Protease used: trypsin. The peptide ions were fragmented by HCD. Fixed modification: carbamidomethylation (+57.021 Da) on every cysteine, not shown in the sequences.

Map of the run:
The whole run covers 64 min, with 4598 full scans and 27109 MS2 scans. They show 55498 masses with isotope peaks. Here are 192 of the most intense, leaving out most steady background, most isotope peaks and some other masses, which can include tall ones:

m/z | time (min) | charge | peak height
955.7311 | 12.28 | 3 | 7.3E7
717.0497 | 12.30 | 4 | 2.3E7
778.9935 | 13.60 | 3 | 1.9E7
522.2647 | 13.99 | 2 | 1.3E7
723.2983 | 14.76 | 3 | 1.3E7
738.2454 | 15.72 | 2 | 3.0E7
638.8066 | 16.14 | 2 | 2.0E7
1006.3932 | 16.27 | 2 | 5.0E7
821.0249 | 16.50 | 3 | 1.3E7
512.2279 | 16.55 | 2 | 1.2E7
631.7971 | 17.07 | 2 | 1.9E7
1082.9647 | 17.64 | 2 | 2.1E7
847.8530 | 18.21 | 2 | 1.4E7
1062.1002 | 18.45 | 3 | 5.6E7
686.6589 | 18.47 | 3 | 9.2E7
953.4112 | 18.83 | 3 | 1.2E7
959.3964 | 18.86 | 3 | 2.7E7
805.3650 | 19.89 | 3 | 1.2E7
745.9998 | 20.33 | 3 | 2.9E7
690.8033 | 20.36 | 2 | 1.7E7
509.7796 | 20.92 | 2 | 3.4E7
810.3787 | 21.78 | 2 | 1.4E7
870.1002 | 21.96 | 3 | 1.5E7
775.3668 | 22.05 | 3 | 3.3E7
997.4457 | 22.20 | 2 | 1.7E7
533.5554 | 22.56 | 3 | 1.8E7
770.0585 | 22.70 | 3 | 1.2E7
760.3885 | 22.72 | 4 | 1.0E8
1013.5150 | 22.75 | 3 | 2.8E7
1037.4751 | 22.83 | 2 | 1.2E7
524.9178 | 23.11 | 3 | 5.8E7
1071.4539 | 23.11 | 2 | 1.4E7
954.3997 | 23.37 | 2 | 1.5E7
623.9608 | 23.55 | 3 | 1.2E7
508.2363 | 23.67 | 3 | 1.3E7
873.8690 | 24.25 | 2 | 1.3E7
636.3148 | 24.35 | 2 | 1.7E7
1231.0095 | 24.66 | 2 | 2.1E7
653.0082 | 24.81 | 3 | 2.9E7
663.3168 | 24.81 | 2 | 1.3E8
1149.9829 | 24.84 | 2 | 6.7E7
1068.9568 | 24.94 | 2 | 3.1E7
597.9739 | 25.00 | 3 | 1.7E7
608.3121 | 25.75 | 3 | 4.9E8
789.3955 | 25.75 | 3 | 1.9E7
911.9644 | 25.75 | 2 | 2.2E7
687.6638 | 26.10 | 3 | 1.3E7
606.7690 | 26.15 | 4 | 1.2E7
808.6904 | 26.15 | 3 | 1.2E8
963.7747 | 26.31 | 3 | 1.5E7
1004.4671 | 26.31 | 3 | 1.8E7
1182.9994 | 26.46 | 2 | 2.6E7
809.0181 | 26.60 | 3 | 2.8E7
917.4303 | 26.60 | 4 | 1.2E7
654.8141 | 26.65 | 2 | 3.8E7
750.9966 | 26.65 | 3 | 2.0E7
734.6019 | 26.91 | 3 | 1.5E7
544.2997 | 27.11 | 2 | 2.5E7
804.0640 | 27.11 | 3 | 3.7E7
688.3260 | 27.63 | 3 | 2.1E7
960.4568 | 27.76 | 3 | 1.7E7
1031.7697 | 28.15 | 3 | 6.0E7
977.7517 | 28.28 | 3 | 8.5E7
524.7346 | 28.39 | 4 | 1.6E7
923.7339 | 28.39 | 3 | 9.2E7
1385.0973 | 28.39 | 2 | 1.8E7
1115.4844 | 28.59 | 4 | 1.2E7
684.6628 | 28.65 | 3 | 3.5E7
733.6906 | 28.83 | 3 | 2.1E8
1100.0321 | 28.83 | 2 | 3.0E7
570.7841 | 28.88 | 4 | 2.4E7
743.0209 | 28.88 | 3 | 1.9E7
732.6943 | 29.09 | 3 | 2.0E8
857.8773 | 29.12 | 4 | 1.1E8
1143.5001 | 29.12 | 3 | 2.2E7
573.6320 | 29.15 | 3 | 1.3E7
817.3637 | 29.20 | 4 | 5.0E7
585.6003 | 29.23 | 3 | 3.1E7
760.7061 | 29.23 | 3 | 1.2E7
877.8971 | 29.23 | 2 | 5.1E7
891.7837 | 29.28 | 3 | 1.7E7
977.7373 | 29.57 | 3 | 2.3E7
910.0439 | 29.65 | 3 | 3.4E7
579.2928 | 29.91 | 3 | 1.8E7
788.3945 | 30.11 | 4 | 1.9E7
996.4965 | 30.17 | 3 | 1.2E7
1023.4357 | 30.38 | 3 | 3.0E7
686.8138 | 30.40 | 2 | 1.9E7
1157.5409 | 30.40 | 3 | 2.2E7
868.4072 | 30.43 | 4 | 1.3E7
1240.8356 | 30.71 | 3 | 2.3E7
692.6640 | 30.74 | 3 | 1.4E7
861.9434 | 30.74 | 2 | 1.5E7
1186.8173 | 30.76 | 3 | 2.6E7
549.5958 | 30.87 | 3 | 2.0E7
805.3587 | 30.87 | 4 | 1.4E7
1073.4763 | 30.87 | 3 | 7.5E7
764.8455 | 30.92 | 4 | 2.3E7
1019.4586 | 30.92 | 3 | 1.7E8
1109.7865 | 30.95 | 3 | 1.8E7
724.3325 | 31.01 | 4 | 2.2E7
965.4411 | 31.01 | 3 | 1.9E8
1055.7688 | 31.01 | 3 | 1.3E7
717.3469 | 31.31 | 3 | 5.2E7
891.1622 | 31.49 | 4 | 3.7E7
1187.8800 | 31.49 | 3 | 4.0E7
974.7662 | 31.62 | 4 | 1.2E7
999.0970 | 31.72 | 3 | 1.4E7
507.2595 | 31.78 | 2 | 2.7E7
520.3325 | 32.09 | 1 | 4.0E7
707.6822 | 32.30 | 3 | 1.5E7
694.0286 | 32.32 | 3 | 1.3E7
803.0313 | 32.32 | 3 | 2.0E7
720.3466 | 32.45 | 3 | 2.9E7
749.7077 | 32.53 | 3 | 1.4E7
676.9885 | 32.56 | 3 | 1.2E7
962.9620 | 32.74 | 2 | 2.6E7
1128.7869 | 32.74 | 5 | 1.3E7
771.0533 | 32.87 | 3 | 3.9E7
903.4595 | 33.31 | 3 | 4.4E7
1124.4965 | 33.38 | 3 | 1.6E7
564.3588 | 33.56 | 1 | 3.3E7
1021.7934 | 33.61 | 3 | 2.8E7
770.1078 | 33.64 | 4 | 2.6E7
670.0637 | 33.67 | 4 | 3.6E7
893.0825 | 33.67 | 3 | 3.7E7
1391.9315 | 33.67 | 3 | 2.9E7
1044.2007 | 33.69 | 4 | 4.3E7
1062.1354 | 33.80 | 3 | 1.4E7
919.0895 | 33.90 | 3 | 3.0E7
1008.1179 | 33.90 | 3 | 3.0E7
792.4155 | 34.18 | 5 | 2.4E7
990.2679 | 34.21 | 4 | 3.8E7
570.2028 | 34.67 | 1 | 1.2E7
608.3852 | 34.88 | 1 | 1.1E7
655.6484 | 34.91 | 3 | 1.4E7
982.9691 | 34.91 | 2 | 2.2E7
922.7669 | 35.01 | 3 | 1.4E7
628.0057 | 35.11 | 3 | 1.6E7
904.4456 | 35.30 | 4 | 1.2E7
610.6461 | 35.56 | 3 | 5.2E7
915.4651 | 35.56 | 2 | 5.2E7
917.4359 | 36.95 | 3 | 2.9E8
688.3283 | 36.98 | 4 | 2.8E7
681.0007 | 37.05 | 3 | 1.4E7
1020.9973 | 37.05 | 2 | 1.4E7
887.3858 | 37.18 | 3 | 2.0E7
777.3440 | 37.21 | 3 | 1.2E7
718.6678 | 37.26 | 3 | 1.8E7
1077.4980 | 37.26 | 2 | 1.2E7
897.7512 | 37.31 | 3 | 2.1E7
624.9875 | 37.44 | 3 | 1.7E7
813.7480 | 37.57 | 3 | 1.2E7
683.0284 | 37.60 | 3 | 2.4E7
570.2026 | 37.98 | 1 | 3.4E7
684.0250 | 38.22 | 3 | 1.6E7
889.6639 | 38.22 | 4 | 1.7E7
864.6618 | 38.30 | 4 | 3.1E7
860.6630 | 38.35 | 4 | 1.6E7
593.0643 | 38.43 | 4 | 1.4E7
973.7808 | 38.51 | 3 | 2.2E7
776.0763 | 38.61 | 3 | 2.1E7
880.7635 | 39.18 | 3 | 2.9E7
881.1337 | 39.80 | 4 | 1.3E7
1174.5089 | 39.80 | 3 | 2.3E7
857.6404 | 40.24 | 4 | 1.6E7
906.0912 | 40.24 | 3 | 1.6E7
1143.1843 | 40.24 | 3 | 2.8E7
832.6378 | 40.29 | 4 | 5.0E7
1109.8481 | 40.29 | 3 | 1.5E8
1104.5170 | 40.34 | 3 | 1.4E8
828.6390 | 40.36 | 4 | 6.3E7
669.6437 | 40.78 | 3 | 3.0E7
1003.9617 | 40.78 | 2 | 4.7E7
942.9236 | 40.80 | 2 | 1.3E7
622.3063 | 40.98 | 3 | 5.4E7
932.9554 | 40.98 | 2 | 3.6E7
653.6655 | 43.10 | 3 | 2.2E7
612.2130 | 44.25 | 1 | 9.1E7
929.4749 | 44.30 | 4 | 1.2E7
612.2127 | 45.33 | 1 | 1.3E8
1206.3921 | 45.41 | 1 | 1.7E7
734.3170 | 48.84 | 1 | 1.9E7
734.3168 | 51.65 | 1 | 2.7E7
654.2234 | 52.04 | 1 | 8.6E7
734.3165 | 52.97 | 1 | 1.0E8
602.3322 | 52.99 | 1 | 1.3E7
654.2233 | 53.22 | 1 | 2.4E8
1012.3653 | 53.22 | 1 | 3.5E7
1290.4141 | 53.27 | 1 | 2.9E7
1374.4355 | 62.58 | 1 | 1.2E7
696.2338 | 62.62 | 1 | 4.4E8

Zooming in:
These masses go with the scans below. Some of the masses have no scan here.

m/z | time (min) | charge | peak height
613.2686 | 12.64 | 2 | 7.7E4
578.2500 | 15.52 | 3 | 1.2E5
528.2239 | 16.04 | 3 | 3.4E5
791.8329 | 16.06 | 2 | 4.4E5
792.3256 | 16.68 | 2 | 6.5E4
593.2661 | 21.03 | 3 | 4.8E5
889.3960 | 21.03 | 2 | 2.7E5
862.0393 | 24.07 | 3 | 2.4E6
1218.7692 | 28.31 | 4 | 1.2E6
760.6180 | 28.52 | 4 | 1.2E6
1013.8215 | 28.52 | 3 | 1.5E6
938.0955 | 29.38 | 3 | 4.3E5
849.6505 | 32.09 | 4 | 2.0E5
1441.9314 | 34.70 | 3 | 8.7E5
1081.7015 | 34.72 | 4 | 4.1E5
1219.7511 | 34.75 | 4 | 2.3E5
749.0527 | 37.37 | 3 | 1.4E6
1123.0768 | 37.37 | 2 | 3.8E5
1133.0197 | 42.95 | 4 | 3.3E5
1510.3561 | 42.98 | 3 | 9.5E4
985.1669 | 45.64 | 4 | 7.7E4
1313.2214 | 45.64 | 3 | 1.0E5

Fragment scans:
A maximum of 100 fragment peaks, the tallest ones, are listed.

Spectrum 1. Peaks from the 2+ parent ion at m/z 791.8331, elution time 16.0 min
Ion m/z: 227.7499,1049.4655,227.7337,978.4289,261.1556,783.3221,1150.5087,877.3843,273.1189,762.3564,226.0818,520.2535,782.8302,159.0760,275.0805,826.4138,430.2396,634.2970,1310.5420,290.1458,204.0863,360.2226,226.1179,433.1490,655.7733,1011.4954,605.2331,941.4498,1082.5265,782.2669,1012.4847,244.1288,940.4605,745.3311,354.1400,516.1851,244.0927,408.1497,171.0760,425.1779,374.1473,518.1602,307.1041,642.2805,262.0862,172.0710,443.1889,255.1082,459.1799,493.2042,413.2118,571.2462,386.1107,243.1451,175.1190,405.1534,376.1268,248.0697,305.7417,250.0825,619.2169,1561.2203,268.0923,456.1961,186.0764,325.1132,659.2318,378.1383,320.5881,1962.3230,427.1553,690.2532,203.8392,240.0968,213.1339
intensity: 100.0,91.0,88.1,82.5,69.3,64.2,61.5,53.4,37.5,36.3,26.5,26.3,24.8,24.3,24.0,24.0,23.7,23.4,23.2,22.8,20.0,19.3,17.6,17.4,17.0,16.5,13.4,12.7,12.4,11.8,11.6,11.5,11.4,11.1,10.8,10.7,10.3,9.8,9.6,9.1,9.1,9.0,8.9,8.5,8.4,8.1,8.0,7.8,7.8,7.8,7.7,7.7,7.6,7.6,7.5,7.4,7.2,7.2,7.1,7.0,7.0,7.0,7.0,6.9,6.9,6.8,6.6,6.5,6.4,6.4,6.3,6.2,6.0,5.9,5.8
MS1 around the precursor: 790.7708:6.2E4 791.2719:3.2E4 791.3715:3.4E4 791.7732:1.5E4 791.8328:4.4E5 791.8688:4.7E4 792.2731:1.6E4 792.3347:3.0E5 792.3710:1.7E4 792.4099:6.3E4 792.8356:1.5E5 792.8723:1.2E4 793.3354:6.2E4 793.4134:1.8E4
Candidates, best first:
1) TGNCTATDQNCVNK (confident, 99%)
Fragment assignments: 159.08: b2, 172.07: int(GN), 243.15: y2-18, 244.09: int(DQ), 244.13: y2-17, 255.11: b3-18, 261.16: y2, 262.09: int(CT), 273.12: b3, 275.08: int(NC), 360.22: y3, 374.15: int(NCV), 376.13: int(NCT), 405.15: a4, 433.15: b4, 459.18: int(TDQN), 516.19: b5-18, 520.25: y4, 605.23: b6, 634.30: y5, 655.77: y11^2, 745.33: y6-17, 762.36: y6, 782.83: precursor-18^2, 783.32: precursor-17^2, 877.38: y7, 978.43: y8, 1049.47: y9, 1150.51: y10, 1310.54: y11

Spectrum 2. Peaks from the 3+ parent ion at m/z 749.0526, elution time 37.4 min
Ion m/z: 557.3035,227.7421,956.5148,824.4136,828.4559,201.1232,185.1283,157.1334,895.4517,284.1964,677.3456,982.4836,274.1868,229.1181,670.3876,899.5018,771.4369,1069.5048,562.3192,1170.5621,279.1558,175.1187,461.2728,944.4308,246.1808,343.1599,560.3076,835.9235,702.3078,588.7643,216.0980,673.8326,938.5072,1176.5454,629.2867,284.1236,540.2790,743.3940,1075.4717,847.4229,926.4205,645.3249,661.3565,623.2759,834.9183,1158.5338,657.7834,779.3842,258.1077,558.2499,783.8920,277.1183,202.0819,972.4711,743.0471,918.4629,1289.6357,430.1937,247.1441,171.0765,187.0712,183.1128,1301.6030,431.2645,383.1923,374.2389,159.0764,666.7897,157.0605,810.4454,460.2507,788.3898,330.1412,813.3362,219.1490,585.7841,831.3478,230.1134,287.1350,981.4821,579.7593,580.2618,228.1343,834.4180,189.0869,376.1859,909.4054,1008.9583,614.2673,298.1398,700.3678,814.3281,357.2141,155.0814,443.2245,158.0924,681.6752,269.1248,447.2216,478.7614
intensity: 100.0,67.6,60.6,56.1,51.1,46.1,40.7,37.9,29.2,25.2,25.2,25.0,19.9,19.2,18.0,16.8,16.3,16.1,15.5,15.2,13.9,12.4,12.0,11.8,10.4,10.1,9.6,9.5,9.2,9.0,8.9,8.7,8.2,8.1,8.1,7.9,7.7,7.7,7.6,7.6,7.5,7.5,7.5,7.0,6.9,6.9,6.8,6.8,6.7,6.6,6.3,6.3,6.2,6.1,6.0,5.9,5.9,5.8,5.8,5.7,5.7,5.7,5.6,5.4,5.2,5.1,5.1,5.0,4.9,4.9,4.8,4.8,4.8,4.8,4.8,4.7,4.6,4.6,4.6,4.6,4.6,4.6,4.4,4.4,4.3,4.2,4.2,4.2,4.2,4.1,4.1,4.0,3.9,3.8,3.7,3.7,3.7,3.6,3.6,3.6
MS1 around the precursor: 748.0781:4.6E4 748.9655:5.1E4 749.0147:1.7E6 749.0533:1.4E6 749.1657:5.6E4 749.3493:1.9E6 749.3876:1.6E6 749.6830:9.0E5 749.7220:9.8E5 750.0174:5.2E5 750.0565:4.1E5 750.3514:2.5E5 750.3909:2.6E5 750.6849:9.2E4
Candidates, best first:
1) AIVFETGEAGSNLGAGTLPGEVR (confident, 99%)
Fragment assignments: 155.08: int(PG), 157.13: a2, 158.09: y1-17, 159.08: int(TG), 175.12: y1, 185.13: b2, 187.07: int(GE), 202.08: int(SN), 216.10: int(AGS), 219.15: int(VF-28), 228.13: int(NL), 230.11: int(AGT), 247.14: int(VF), 258.11: int(GEA), 274.19: y2, 277.12: int(FE), 279.16: y5^2, 284.12: int(PGE), 284.20: b3, 287.14: int(GAGT), 330.14: int(AGSN), 376.19: int(VFE), 383.19: int(PGEV), 431.26: b4, 443.22: y4-17, 460.25: y4, 478.76: y10^2, 540.28: y5-17, 557.30: y5, 560.31: b5, 661.36: b6, 670.39: y6, 700.37: b7-18, 743.05: precursor-18^3, 771.44: y7, 783.89: y17-18^2, 810.45: y8-18, 828.46: y8, 834.42: y18-18^2, 834.92: y18-17^2, 847.42: b8, 899.50: y9, 918.46: b9, 938.51: y10-18, 956.51: y10, 972.47: y20-18^2, 981.48: y20^2, 1158.53: b12-18, 1176.55: b12, 1289.64: b13
Another precursor seems to contribute: DLNSQADSLMTSSAFDTSQVK (3+, m/z 749.01): 229.12: b2, 246.18: y2, 343.16: b3, 374.24: y3, 430.19: b4, 461.27: y4, 558.25: b5, 562.32: y5, 629.29: b6, 677.35: y6, 824.41: y7, 831.35: b8, 895.45: y8, 944.43: b9, 982.48: y9, 1075.47: b10, 1170.56: y11, 1301.60: y12

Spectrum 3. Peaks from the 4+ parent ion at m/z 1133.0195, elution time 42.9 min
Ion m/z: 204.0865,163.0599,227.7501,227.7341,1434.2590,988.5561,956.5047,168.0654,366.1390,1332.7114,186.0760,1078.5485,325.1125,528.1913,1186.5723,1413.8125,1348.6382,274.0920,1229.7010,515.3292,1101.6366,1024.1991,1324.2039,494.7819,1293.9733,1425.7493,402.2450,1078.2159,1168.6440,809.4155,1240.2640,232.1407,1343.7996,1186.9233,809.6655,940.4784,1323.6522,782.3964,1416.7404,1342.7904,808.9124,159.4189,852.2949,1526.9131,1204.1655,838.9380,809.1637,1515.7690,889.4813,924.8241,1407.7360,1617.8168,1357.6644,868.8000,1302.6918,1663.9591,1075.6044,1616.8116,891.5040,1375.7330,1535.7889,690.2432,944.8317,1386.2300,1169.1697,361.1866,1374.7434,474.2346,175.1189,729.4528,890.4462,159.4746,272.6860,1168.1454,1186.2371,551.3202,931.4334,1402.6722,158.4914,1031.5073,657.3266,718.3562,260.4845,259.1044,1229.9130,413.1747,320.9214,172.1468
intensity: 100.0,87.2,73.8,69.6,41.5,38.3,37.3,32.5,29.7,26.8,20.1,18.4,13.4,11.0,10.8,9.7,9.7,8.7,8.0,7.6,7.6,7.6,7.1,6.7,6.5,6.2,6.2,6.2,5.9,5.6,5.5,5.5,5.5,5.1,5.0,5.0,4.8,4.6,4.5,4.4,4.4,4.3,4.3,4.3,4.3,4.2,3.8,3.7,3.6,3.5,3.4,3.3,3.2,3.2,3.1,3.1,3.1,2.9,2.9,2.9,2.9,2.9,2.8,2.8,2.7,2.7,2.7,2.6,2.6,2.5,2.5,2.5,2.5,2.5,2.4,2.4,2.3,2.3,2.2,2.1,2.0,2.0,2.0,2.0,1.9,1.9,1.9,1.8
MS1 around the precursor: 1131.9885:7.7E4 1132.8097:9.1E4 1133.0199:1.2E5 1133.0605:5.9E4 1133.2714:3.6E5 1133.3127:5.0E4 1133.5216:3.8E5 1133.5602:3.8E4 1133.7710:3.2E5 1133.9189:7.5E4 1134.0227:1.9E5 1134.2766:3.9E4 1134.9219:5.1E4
Candidates, best first:
1) N[Glycan:HexNAc2Hex9]GSAGQLSQSAHLALQLPYNVLGLGR (fairly confident, 90%)
Fragment assignments: 168.07: HexNAc-2H2O oxonium, 175.12: y1, 186.08: HexNAc-H2O oxonium, 204.09: HexNAc oxonium, 232.14: y2, 259.10: b3, 366.14: HexHexNAc oxonium, 402.25: y4, 474.23: int(PYNV), 494.78: y9^2, 515.33: y5, 528.19: Hex2HexNAc oxonium, 551.32: y10^2, 782.40: b16^2, 808.91: Y3^4, 809.16: Y3^4 13C, 809.42: Y3^4 13C2, 809.67: Y3^4 13C3, 838.94: b17^2, 891.50: y8, 956.50: Y1^3, 988.56: y9, 1024.20: Y2^3, 1075.60: y20^2, 1078.22: Y3^3, 1078.55: Y3^3 13C, 1101.64: y10, 1168.15: y22^2, 1168.64: y22^2 13C, 1186.24: Y5^3, 1229.70: y11, 1332.71: Y0^2, 1342.79: y12, 1343.80: y12 13C, 1413.81: y13, 1434.26: Y1^2, 1526.91: y14, 1535.79: Y2^2, 1616.81: Y3^2, 1663.96: y15

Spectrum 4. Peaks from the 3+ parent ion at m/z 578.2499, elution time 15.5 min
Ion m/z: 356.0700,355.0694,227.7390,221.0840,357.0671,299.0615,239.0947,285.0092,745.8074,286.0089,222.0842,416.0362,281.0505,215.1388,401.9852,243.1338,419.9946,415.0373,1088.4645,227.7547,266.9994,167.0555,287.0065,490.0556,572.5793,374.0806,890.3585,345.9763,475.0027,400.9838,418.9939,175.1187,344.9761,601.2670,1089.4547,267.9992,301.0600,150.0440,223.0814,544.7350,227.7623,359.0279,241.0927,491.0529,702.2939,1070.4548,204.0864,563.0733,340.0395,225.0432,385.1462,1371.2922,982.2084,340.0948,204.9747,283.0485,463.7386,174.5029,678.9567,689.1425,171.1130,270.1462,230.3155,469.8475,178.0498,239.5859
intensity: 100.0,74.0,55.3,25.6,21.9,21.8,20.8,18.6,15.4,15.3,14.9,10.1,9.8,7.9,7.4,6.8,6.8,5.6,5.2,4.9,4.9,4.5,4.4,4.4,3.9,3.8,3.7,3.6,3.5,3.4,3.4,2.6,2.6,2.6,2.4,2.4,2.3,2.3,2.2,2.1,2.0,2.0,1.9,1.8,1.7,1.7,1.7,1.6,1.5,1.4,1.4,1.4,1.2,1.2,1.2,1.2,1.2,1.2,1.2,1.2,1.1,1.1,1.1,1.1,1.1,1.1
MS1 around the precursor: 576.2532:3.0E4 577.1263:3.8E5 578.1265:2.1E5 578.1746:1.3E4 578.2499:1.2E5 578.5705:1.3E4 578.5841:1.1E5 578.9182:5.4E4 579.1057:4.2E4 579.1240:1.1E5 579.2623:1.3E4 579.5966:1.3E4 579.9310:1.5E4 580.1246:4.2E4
Candidates, best first:
1) LESGGSNPTSSDSHSDR (fairly confident, 90%)
Fragment assignments: 175.12: y1, 215.14: a2, 243.13: b2, 544.74: y10^2, 572.58: precursor-17^3, 601.27: y5, 702.29: y14^2, 745.81: y15^2, 890.36: y8, 1070.45: y10-18, 1088.46: y10

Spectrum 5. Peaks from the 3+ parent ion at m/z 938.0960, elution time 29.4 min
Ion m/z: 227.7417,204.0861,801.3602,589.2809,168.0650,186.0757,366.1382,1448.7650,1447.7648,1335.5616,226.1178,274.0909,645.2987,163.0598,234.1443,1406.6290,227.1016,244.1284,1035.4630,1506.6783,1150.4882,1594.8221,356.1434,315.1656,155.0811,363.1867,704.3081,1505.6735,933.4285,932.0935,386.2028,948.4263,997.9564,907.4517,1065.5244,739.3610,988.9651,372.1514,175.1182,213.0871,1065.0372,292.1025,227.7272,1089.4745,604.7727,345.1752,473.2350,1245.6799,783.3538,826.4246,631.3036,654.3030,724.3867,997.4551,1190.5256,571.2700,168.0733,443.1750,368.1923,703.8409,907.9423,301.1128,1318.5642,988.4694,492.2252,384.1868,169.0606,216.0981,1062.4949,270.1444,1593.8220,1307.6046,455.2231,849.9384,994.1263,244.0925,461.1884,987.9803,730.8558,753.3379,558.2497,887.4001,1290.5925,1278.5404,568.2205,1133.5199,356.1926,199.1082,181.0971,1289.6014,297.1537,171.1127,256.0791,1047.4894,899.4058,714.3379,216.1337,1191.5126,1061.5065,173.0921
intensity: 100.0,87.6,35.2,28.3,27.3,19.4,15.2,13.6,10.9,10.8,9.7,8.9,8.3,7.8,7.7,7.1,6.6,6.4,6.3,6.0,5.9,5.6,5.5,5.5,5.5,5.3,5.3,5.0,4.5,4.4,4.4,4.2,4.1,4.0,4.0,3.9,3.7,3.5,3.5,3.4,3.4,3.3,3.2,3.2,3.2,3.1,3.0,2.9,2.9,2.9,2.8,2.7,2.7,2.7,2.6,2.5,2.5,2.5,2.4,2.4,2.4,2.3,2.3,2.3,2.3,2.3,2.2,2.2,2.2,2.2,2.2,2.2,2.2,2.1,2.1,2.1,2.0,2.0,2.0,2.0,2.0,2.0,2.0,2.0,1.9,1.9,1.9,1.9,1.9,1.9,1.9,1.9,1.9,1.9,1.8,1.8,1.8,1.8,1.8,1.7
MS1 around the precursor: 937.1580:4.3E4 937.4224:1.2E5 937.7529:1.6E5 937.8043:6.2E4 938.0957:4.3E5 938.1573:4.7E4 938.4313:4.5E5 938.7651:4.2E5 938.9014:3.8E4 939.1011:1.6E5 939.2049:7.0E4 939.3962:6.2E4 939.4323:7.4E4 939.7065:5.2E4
Candidates, best first:
1) ATAAASGTTSSSNTVVAGQDSFPDPEESK (confident, 99%)
Fragment assignments: 155.08: b2-18, 173.09: b2, 216.10: int(ASG), 216.13: a3, 226.12: b3-18, 234.14: y2, 244.13: b3, 297.15: b4-18, 301.11: int(GQD), 315.17: b4, 345.18: y3-18, 356.14: int(PEE), 356.19: int(VAGQ), 363.19: y3, 368.19: b5-18, 372.15: int(AGQD), 386.20: b5, 443.18: int(PEES), 455.22: b6-18, 473.24: b6, 492.23: y4, 568.22: int(PDPEE), 571.27: y5-18, 589.28: y5, 631.30: b8, 704.31: y6, 714.34: b9-18, 753.34: y14^2, 783.35: y7-18, 801.36: y7, 932.09: precursor-18^3, 948.43: y8, 997.46: y19^2, 997.96: y19^2 13C, 1035.46: y9, 1089.47: b13-18, 1150.49: y10, 1190.53: b14-18, 1191.51: b14-17, 1278.54: y11, 1289.60: b15-18, 1307.60: b15, 1335.56: y12, 1406.63: precursor^2, 1505.67: y14, 1506.68: y14 13C

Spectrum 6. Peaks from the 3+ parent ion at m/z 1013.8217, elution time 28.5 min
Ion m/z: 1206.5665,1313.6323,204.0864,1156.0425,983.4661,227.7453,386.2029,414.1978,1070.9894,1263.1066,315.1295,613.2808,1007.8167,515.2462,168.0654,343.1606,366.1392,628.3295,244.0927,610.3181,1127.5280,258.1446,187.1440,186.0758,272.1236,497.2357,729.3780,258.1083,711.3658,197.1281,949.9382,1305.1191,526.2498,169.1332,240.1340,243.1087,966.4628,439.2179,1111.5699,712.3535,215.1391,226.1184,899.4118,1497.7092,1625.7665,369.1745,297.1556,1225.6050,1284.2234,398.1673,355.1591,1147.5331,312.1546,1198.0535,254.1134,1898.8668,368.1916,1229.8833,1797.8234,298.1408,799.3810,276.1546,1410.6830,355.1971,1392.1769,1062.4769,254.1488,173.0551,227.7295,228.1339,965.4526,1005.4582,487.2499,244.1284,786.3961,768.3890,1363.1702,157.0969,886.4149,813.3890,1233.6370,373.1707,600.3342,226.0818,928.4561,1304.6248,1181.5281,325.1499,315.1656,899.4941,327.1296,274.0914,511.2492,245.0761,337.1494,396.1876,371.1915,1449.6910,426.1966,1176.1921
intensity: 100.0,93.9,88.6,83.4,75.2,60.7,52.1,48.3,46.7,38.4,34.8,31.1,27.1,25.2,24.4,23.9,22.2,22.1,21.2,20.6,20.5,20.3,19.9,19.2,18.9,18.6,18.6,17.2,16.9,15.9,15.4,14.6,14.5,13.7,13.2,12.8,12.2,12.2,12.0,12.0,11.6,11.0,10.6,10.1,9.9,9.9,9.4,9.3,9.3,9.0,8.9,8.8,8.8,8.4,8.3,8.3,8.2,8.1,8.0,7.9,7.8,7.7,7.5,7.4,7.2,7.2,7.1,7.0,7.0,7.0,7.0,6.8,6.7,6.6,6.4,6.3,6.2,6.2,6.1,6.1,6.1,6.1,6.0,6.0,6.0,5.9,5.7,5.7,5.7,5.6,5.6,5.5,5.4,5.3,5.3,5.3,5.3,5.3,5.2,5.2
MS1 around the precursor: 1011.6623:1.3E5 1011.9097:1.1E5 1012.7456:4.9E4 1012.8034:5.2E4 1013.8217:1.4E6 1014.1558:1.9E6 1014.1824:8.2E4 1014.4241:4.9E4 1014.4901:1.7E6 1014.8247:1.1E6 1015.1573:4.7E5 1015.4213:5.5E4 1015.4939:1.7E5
Candidates, best first:
1) AADGVTLTGINQTGDQSGQNKPSSVSSYEK (confident, 99%)
Fragment assignments: 157.10: int(GV), 173.06: int(DG), 187.14: int(TL-28), 197.13: int(TL-18), 215.14: int(TL), 228.13: int(IN), 243.11: int(NQ), 244.09: int(DQ), 258.11: b3, 258.14: y2-18, 272.12: int(DGV), 276.15: y2, 298.14: y5-18^2, 315.13: b4, 343.16: int(ADGV), 371.19: int(PSSV), 373.17: int(DGVT), 386.20: a5, 396.19: b5-18, 414.20: b5, 439.22: y3, 487.25: a6, 497.24: b6-18, 515.25: b6, 526.25: y4, 600.33: a7, 610.32: b7-18, 613.28: y5, 628.33: b7, 711.37: b8-18, 712.35: y6, 729.38: b8, 768.39: b9-18, 786.40: b9, 799.38: y7, 813.39: y15^2, 886.41: y8, 899.41: y17^2, 949.94: y18^2, 965.45: y9-18, 966.46: y28^3, 983.47: y9, 1005.46: y19-17^2, 1007.82: precursor-18^3, 1062.48: y20-17^2, 1070.99: y20^2, 1111.57: y10, 1127.53: y21^2, 1147.53: y22-17^2, 1156.04: y22^2, 1198.05: y23-17^2, 1206.57: y23^2, 1225.61: y11, 1263.11: y24^2, 1304.62: y25-18^2, 1305.12: y25-17^2, 1313.63: y25^2, 1363.17: y26^2, 1410.68: y13, 1497.71: y14, 1625.77: y15, 1797.82: y17, 1898.87: y18

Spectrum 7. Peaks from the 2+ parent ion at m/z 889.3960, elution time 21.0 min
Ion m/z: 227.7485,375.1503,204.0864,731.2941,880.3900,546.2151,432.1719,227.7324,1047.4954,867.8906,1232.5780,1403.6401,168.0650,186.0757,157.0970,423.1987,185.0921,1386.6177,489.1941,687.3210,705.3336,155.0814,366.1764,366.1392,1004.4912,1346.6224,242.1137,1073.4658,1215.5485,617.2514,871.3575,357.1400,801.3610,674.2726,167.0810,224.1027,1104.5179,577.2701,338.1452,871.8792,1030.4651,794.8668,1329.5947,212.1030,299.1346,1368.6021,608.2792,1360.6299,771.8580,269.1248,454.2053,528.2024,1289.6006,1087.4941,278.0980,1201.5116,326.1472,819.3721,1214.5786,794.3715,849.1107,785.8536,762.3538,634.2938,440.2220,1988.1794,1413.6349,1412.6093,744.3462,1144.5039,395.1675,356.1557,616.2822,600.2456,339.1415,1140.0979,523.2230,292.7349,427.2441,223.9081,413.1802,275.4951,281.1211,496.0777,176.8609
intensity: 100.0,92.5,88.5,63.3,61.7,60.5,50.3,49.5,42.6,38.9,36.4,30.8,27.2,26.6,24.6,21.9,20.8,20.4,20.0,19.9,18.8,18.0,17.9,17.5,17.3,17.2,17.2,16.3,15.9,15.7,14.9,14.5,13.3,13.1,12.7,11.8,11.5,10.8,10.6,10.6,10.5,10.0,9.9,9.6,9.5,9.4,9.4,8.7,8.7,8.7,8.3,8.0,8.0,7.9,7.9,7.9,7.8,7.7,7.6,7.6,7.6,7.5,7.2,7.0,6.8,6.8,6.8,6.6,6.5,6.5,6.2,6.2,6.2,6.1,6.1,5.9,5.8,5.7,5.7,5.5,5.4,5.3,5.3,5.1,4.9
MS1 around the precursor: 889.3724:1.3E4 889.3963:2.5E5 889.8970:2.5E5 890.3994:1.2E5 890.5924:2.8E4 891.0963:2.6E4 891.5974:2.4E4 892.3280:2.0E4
Candidates, best first:
1) GPGPGGPGGAGGAR[Deamidated]GGAGGGPSGD (fairly confident, 90%)
Fragment assignments: 155.08: b2, 157.10: int(PS-28), 167.08: int(PS-18), 185.09: int(PS), 212.10: b3, 224.10: int(GPS-18), 242.11: int(GPS), 269.12: int(GPGG), 278.10: y3, 299.13: int(GGPS), 357.14: y4-18, 366.18: b5, 375.15: y4, 423.20: b6, 432.17: y5, 489.19: y6, 528.20: y7-18, 546.22: y7, 577.27: b8, 608.28: b17-17^2, 616.28: b9-18, 617.25: y8, 634.29: b9, 674.27: y9, 687.32: b10-18, 705.33: b10, 731.29: y10, 744.35: b11-18, 762.35: b11, 785.85: b22-17^2, 794.37: b22^2, 794.87: b22^2 13C, 801.36: b12-18, 819.37: b12, 871.36: y11-17, 880.39: precursor-18^2, 1030.47: b14-17, 1047.50: b14, 1073.47: y14, 1087.49: b15-17, 1104.52: b15, 1144.50: y15, 1201.51: y16, 1215.55: b17-17, 1232.58: b17, 1289.60: b18, 1329.59: b19-17, 1346.62: b19, 1386.62: b20-17, 1403.64: b20, 1412.61: y19

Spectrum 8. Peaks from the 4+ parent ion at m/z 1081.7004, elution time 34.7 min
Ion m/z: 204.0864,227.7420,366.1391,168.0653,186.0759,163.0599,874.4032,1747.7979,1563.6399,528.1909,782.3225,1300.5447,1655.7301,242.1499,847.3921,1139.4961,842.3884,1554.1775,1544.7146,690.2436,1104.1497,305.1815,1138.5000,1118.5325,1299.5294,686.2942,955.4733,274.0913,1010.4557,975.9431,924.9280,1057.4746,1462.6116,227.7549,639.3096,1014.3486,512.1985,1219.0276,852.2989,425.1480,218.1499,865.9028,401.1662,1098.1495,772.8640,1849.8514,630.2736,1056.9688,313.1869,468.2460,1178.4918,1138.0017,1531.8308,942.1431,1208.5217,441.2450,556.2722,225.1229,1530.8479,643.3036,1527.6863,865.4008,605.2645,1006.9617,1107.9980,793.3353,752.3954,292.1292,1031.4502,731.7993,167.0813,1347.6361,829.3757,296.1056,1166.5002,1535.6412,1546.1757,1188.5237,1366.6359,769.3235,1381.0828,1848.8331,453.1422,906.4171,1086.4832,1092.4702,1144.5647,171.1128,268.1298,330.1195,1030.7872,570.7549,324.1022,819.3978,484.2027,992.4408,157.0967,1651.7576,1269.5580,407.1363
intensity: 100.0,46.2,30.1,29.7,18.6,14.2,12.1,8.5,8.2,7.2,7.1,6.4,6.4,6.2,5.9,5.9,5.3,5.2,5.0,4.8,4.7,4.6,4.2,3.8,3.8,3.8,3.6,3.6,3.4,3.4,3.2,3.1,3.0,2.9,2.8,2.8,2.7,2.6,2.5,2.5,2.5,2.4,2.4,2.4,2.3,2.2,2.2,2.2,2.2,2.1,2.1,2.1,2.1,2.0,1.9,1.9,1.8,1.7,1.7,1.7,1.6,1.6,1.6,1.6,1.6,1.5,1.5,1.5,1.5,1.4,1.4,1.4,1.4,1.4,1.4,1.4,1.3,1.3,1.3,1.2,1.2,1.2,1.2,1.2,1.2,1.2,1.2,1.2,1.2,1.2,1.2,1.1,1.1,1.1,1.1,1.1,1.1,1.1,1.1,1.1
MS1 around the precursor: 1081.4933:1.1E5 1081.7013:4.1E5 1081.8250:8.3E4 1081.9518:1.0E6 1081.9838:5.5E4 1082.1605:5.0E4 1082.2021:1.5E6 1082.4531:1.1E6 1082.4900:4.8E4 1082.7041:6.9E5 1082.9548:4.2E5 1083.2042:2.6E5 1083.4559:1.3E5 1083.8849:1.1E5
Candidates, best first:
1) LQAQDSGFYECYTPSTDTQYLGNYSAK plus an N-glycan near 1216 Da; its composition is open (fairly confident, 90%)
Fragment assignments: 168.07: HexNAc-2H2O oxonium, 171.11: int(LG), 186.08: HexNAc-H2O oxonium, 204.09: HexNAc oxonium, 218.15: y2, 225.12: b2-17, 242.15: b2, 292.13: int(QY), 296.11: int(CY-28), 305.18: y3, 313.19: b3, 324.10: int(CY), 366.14: HexHexNAc oxonium, 401.17: int(PSTD), 407.14: int(CYT-18), 425.15: int(CYT), 441.25: b4, 453.14: int(YEC), 468.25: y4, 528.19: Hex2HexNAc oxonium, 556.27: b5, 630.27: int(PSTDTQ), 639.31: y6, 643.30: b6, 752.40: y7, 772.86: y14^2, 819.40: a8, 829.38: b8-18, 847.39: b8, 992.44: b9-18, 1010.46: b9, 1104.15: Y1^3, 1139.50: b10, 1144.56: y10, 1299.53: b11, 1527.69: y14-17, 1535.64: a13, 1544.71: y14, 1554.18: Y0^2, 1563.64: b13, 1655.73: Y1^2

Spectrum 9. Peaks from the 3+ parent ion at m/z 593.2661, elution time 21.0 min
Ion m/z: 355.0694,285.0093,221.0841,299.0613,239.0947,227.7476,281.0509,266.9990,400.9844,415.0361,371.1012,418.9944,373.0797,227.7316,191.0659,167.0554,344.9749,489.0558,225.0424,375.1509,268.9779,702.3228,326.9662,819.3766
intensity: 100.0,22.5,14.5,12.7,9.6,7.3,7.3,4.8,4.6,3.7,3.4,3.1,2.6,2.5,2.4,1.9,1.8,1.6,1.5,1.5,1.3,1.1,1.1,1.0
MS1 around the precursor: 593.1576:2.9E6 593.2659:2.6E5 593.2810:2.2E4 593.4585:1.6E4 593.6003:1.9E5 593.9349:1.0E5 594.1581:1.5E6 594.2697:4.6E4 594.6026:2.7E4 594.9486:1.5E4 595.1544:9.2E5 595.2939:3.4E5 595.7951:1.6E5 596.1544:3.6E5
Candidates, best first:
1) GPGPGGPGGAGGAR[Deamidated]GGAGGGPSGD (doubtful, 35%)
Fragment assignments: 191.07: y2, 375.15: y4, 702.32: b20^2, 819.38: b12

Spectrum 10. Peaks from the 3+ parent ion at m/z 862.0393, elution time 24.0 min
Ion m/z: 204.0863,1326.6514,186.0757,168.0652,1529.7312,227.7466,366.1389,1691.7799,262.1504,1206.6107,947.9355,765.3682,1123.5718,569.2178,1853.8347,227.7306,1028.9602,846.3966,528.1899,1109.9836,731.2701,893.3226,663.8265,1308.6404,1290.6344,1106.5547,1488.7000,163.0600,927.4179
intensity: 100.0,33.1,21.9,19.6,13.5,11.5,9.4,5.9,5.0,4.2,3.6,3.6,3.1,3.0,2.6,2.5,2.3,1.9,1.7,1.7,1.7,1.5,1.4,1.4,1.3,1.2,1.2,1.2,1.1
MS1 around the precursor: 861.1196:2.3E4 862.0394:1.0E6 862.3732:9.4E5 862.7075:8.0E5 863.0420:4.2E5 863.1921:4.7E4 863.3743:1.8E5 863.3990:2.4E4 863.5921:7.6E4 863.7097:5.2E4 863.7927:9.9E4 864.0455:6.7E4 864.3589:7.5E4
Candidates, best first: no peptide assigned

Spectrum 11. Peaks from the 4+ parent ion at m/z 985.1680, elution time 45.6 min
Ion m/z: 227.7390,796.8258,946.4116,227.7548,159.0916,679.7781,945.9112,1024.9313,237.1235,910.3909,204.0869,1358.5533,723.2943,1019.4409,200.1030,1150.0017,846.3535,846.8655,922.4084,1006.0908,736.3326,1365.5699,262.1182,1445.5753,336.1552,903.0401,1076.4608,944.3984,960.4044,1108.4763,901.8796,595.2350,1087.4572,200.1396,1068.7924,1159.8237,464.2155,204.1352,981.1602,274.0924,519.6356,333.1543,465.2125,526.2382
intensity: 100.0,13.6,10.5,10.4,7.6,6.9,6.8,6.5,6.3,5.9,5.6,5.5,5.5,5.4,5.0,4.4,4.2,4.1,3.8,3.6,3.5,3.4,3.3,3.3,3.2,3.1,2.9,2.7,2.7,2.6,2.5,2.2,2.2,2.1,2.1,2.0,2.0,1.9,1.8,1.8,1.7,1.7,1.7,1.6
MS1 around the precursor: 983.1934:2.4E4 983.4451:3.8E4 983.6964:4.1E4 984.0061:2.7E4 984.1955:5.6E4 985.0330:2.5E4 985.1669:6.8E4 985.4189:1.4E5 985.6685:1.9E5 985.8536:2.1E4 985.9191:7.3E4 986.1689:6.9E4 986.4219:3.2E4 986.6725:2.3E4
Candidates, best first:
1) TYAQSQGWWTGEDEFNFAQVFSPADDHLDCCAGK (confident, 99%)
Fragment assignments: 159.09: Imm-W, 204.14: y2, 237.12: a2, 333.15: int(NFA), 336.16: b3, 464.22: b4, 595.24: y5, 679.78: y12^2, 723.29: y13^2, 736.33: b7, 796.83: y14^2, 846.35: y15^2, 901.88: y16-17^2, 910.39: y16^2, 922.41: b8, 945.91: y17^2, 946.41: y17^2 13C, 960.40: y8, 1006.09: y26^3, 1019.44: y18^2, 1076.46: y19^2, 1108.48: b9, 1150.00: y20^2, 1358.55: y12, 1445.58: y13

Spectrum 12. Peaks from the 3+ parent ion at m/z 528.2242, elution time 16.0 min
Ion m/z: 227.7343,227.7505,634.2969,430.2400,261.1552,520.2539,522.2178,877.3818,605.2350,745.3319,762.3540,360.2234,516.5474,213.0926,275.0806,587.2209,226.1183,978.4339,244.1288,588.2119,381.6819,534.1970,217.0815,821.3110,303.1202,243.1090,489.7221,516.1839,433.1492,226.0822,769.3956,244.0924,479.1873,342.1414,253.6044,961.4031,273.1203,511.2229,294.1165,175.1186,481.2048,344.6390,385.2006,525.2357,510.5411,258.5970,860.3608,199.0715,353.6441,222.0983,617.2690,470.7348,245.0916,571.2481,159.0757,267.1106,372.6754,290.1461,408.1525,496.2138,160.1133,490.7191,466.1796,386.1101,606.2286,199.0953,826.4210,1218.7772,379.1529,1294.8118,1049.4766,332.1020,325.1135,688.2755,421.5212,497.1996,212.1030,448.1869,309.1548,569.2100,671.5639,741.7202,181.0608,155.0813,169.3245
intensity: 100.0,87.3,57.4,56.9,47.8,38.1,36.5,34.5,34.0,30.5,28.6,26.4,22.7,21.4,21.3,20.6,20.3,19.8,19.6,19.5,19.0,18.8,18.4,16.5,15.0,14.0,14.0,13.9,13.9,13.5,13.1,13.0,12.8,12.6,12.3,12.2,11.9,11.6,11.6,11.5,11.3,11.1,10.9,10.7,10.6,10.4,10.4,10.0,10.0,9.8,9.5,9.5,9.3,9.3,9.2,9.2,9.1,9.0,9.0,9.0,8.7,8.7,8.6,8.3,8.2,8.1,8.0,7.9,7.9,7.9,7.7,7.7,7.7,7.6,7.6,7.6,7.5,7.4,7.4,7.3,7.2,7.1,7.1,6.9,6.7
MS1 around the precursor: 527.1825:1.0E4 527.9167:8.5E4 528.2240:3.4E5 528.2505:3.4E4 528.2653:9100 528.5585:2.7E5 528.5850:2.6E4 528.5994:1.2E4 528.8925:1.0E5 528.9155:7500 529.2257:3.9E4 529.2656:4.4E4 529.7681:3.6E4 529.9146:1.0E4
Same neutral mass as scan 1, in a different charge state and at about the same time. Shared peaks include scan 1's y2, y3, y4, y5, y6, y7, y8 and y9.
Candidates, best first:
1) TGNCTATDQNCVNK (confident, 99%)
Fragment assignments: 159.08: b2, 199.07: int(TD-18), 217.08: int(TD), 243.11: int(QN), 244.13: y2-17, 261.16: y2, 273.12: b3, 275.08: int(NC), 332.10: int(GNC), 360.22: y3, 381.68: y6^2, 433.15: b4, 481.20: y8-17^2, 489.72: y8^2, 516.18: b5-18, 520.25: y4, 522.22: precursor-18^3, 525.24: y9^2, 534.20: b5, 587.22: b6-18, 588.21: b6-17, 605.24: b6, 617.27: y5-17, 634.30: y5, 688.28: b7-18, 745.33: y6-17, 762.35: y6, 821.31: b8, 860.36: y7-17, 877.38: y7, 961.40: y8-17, 978.43: y8, 1049.48: y9
Another precursor seems to contribute: ENQQAANGPNQPSAR (3+, m/z 527.92): 175.12: y1, 244.09: b2, 430.24: y4, 571.25: b5, 769.40: y7, 826.42: y8

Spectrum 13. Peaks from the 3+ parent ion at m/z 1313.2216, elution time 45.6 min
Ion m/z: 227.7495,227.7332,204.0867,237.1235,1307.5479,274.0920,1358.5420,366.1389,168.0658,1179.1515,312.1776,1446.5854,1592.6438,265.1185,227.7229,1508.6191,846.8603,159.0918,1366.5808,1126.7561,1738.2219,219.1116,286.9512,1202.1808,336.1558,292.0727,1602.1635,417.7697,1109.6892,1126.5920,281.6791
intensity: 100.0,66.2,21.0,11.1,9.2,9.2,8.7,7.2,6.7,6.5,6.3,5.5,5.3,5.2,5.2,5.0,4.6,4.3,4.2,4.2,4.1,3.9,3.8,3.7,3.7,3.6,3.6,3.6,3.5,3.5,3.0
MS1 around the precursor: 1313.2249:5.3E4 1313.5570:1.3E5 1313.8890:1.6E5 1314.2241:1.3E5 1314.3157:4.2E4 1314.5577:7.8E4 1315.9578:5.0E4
Candidates, best first:
1) TYAQSQGWWTGEDEFNFAQVFSPADDHLDCCAGK (tentative, 60%)
Fragment assignments: 159.09: Imm-W, 237.12: a2, 265.12: b2, 336.16: b3, 1307.55: precursor-17^3, 1358.54: y12, 1508.62: y26^2, 1592.64: y14

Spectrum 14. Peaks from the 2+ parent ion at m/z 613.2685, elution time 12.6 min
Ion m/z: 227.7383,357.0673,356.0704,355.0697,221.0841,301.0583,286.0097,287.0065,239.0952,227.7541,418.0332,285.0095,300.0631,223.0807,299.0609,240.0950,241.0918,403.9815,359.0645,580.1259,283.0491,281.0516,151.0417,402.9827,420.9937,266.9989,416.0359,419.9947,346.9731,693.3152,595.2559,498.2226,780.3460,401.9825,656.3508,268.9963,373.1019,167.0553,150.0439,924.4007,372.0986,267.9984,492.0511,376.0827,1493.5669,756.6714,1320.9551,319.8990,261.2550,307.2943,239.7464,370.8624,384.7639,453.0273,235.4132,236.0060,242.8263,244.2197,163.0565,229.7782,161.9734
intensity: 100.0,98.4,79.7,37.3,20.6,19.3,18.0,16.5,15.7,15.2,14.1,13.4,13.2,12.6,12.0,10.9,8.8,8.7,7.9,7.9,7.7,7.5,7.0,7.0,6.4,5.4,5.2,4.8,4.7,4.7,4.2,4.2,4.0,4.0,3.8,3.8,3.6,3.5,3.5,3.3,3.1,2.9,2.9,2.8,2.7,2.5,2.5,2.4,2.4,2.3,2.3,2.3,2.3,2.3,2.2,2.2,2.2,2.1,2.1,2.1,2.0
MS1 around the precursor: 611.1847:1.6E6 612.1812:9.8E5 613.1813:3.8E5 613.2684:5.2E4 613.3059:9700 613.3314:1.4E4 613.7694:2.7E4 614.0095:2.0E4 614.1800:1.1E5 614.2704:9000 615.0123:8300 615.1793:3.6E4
Candidates, best first:
1) ETAGSSGSTSEGR (fairly confident, 90%)
Fragment assignments: 498.22: y11^2, 693.32: y7, 780.35: y8, 924.40: y10

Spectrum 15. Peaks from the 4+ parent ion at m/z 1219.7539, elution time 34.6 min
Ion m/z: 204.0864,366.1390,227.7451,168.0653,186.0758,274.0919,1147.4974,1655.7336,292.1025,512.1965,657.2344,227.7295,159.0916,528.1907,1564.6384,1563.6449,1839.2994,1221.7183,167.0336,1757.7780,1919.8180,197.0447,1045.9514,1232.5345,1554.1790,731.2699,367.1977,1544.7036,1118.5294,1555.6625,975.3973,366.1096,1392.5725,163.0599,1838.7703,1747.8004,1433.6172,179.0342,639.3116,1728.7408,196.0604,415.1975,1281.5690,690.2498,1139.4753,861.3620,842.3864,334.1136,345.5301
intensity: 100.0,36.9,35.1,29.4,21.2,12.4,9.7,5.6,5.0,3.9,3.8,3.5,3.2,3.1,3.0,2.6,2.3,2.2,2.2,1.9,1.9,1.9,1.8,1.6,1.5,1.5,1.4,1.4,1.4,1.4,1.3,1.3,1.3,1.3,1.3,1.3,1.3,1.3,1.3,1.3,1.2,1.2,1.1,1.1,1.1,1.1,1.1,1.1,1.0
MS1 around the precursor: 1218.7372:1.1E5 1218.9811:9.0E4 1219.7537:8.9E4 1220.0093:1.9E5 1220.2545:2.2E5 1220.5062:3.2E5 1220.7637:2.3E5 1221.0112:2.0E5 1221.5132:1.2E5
Candidates, best first: unassigned

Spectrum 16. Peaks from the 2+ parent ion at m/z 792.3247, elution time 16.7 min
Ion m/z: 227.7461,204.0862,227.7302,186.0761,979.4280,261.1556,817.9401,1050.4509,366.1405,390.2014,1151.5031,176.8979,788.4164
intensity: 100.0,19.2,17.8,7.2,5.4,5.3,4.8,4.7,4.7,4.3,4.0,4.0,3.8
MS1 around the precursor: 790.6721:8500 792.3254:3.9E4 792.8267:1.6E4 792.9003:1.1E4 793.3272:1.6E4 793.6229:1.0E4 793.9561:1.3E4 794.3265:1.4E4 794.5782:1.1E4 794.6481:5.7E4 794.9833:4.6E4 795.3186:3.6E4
Relative to scan 1, the neutral mass is about 0.98 Da heavier. Recurring here: scan 1's y2. Shifted by that mass: scan 1's y8 to 979.43, y9 to 1050.45, y10 to 1151.50.
Candidates, best first:
1) TGNCTATDQN[Deamidated]CVNK (leaning, 70%)
2) TGNCTATDQNCVN[Deamidated]K (doubtful, 10%)
3) TGNCTATDQ[Deamidated]NCVNK (doubtful, 5%)
Too few site-determining ions to place the modification firmly.
Fragment assignments, taking the likeliest candidate: 261.16: y2, 979.43: y8, 1050.45: y9, 1151.50: y10

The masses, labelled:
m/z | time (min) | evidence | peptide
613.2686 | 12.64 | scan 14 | ETAGSSGSTSEGR
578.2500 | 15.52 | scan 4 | LESGGSNPTSSDSHSDR
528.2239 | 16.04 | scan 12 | TGNCTATDQNCVNK
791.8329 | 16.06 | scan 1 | TGNCTATDQNCVNK
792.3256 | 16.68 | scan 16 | TGNCTATDQN[Deamidated]CVNK (site uncertain)
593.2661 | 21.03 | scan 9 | GPGPGGPGGAGGAR[Deamidated]GGAGGGPSGD (only a guess)
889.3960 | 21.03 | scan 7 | GPGPGGPGGAGGAR[Deamidated]GGAGGGPSGD
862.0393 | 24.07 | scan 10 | not assigned
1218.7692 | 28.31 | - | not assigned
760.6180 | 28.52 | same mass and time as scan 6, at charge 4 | AADGVTLTGINQTGDQSGQNKPSSVSSYEK
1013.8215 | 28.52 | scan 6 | AADGVTLTGINQTGDQSGQNKPSSVSSYEK
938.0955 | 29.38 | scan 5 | ATAAASGTTSSSNTVVAGQDSFPDPEESK
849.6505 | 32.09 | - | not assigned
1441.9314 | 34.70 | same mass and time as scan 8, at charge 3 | LQAQDSGFYECYTPSTDTQYLGNYSAK plus an N-glycan near 1216 Da; its composition is open
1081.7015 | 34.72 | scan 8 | LQAQDSGFYECYTPSTDTQYLGNYSAK carrying about 1216 Da of N-glycan of unsettled composition
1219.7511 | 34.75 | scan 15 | not assigned
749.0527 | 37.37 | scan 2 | AIVFETGEAGSNLGAGTLPGEVR
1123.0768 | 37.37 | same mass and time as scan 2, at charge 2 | AIVFETGEAGSNLGAGTLPGEVR
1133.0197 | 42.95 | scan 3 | N[Glycan:HexNAc2Hex9]GSAGQLSQSAHLALQLPYNVLGLGR
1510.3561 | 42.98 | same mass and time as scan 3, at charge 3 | N[Glycan:HexNAc2Hex9]GSAGQLSQSAHLALQLPYNVLGLGR
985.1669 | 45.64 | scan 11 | TYAQSQGWWTGEDEFNFAQVFSPADDHLDCCAGK
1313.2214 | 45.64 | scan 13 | TYAQSQGWWTGEDEFNFAQVFSPADDHLDCCAGK (uncertain)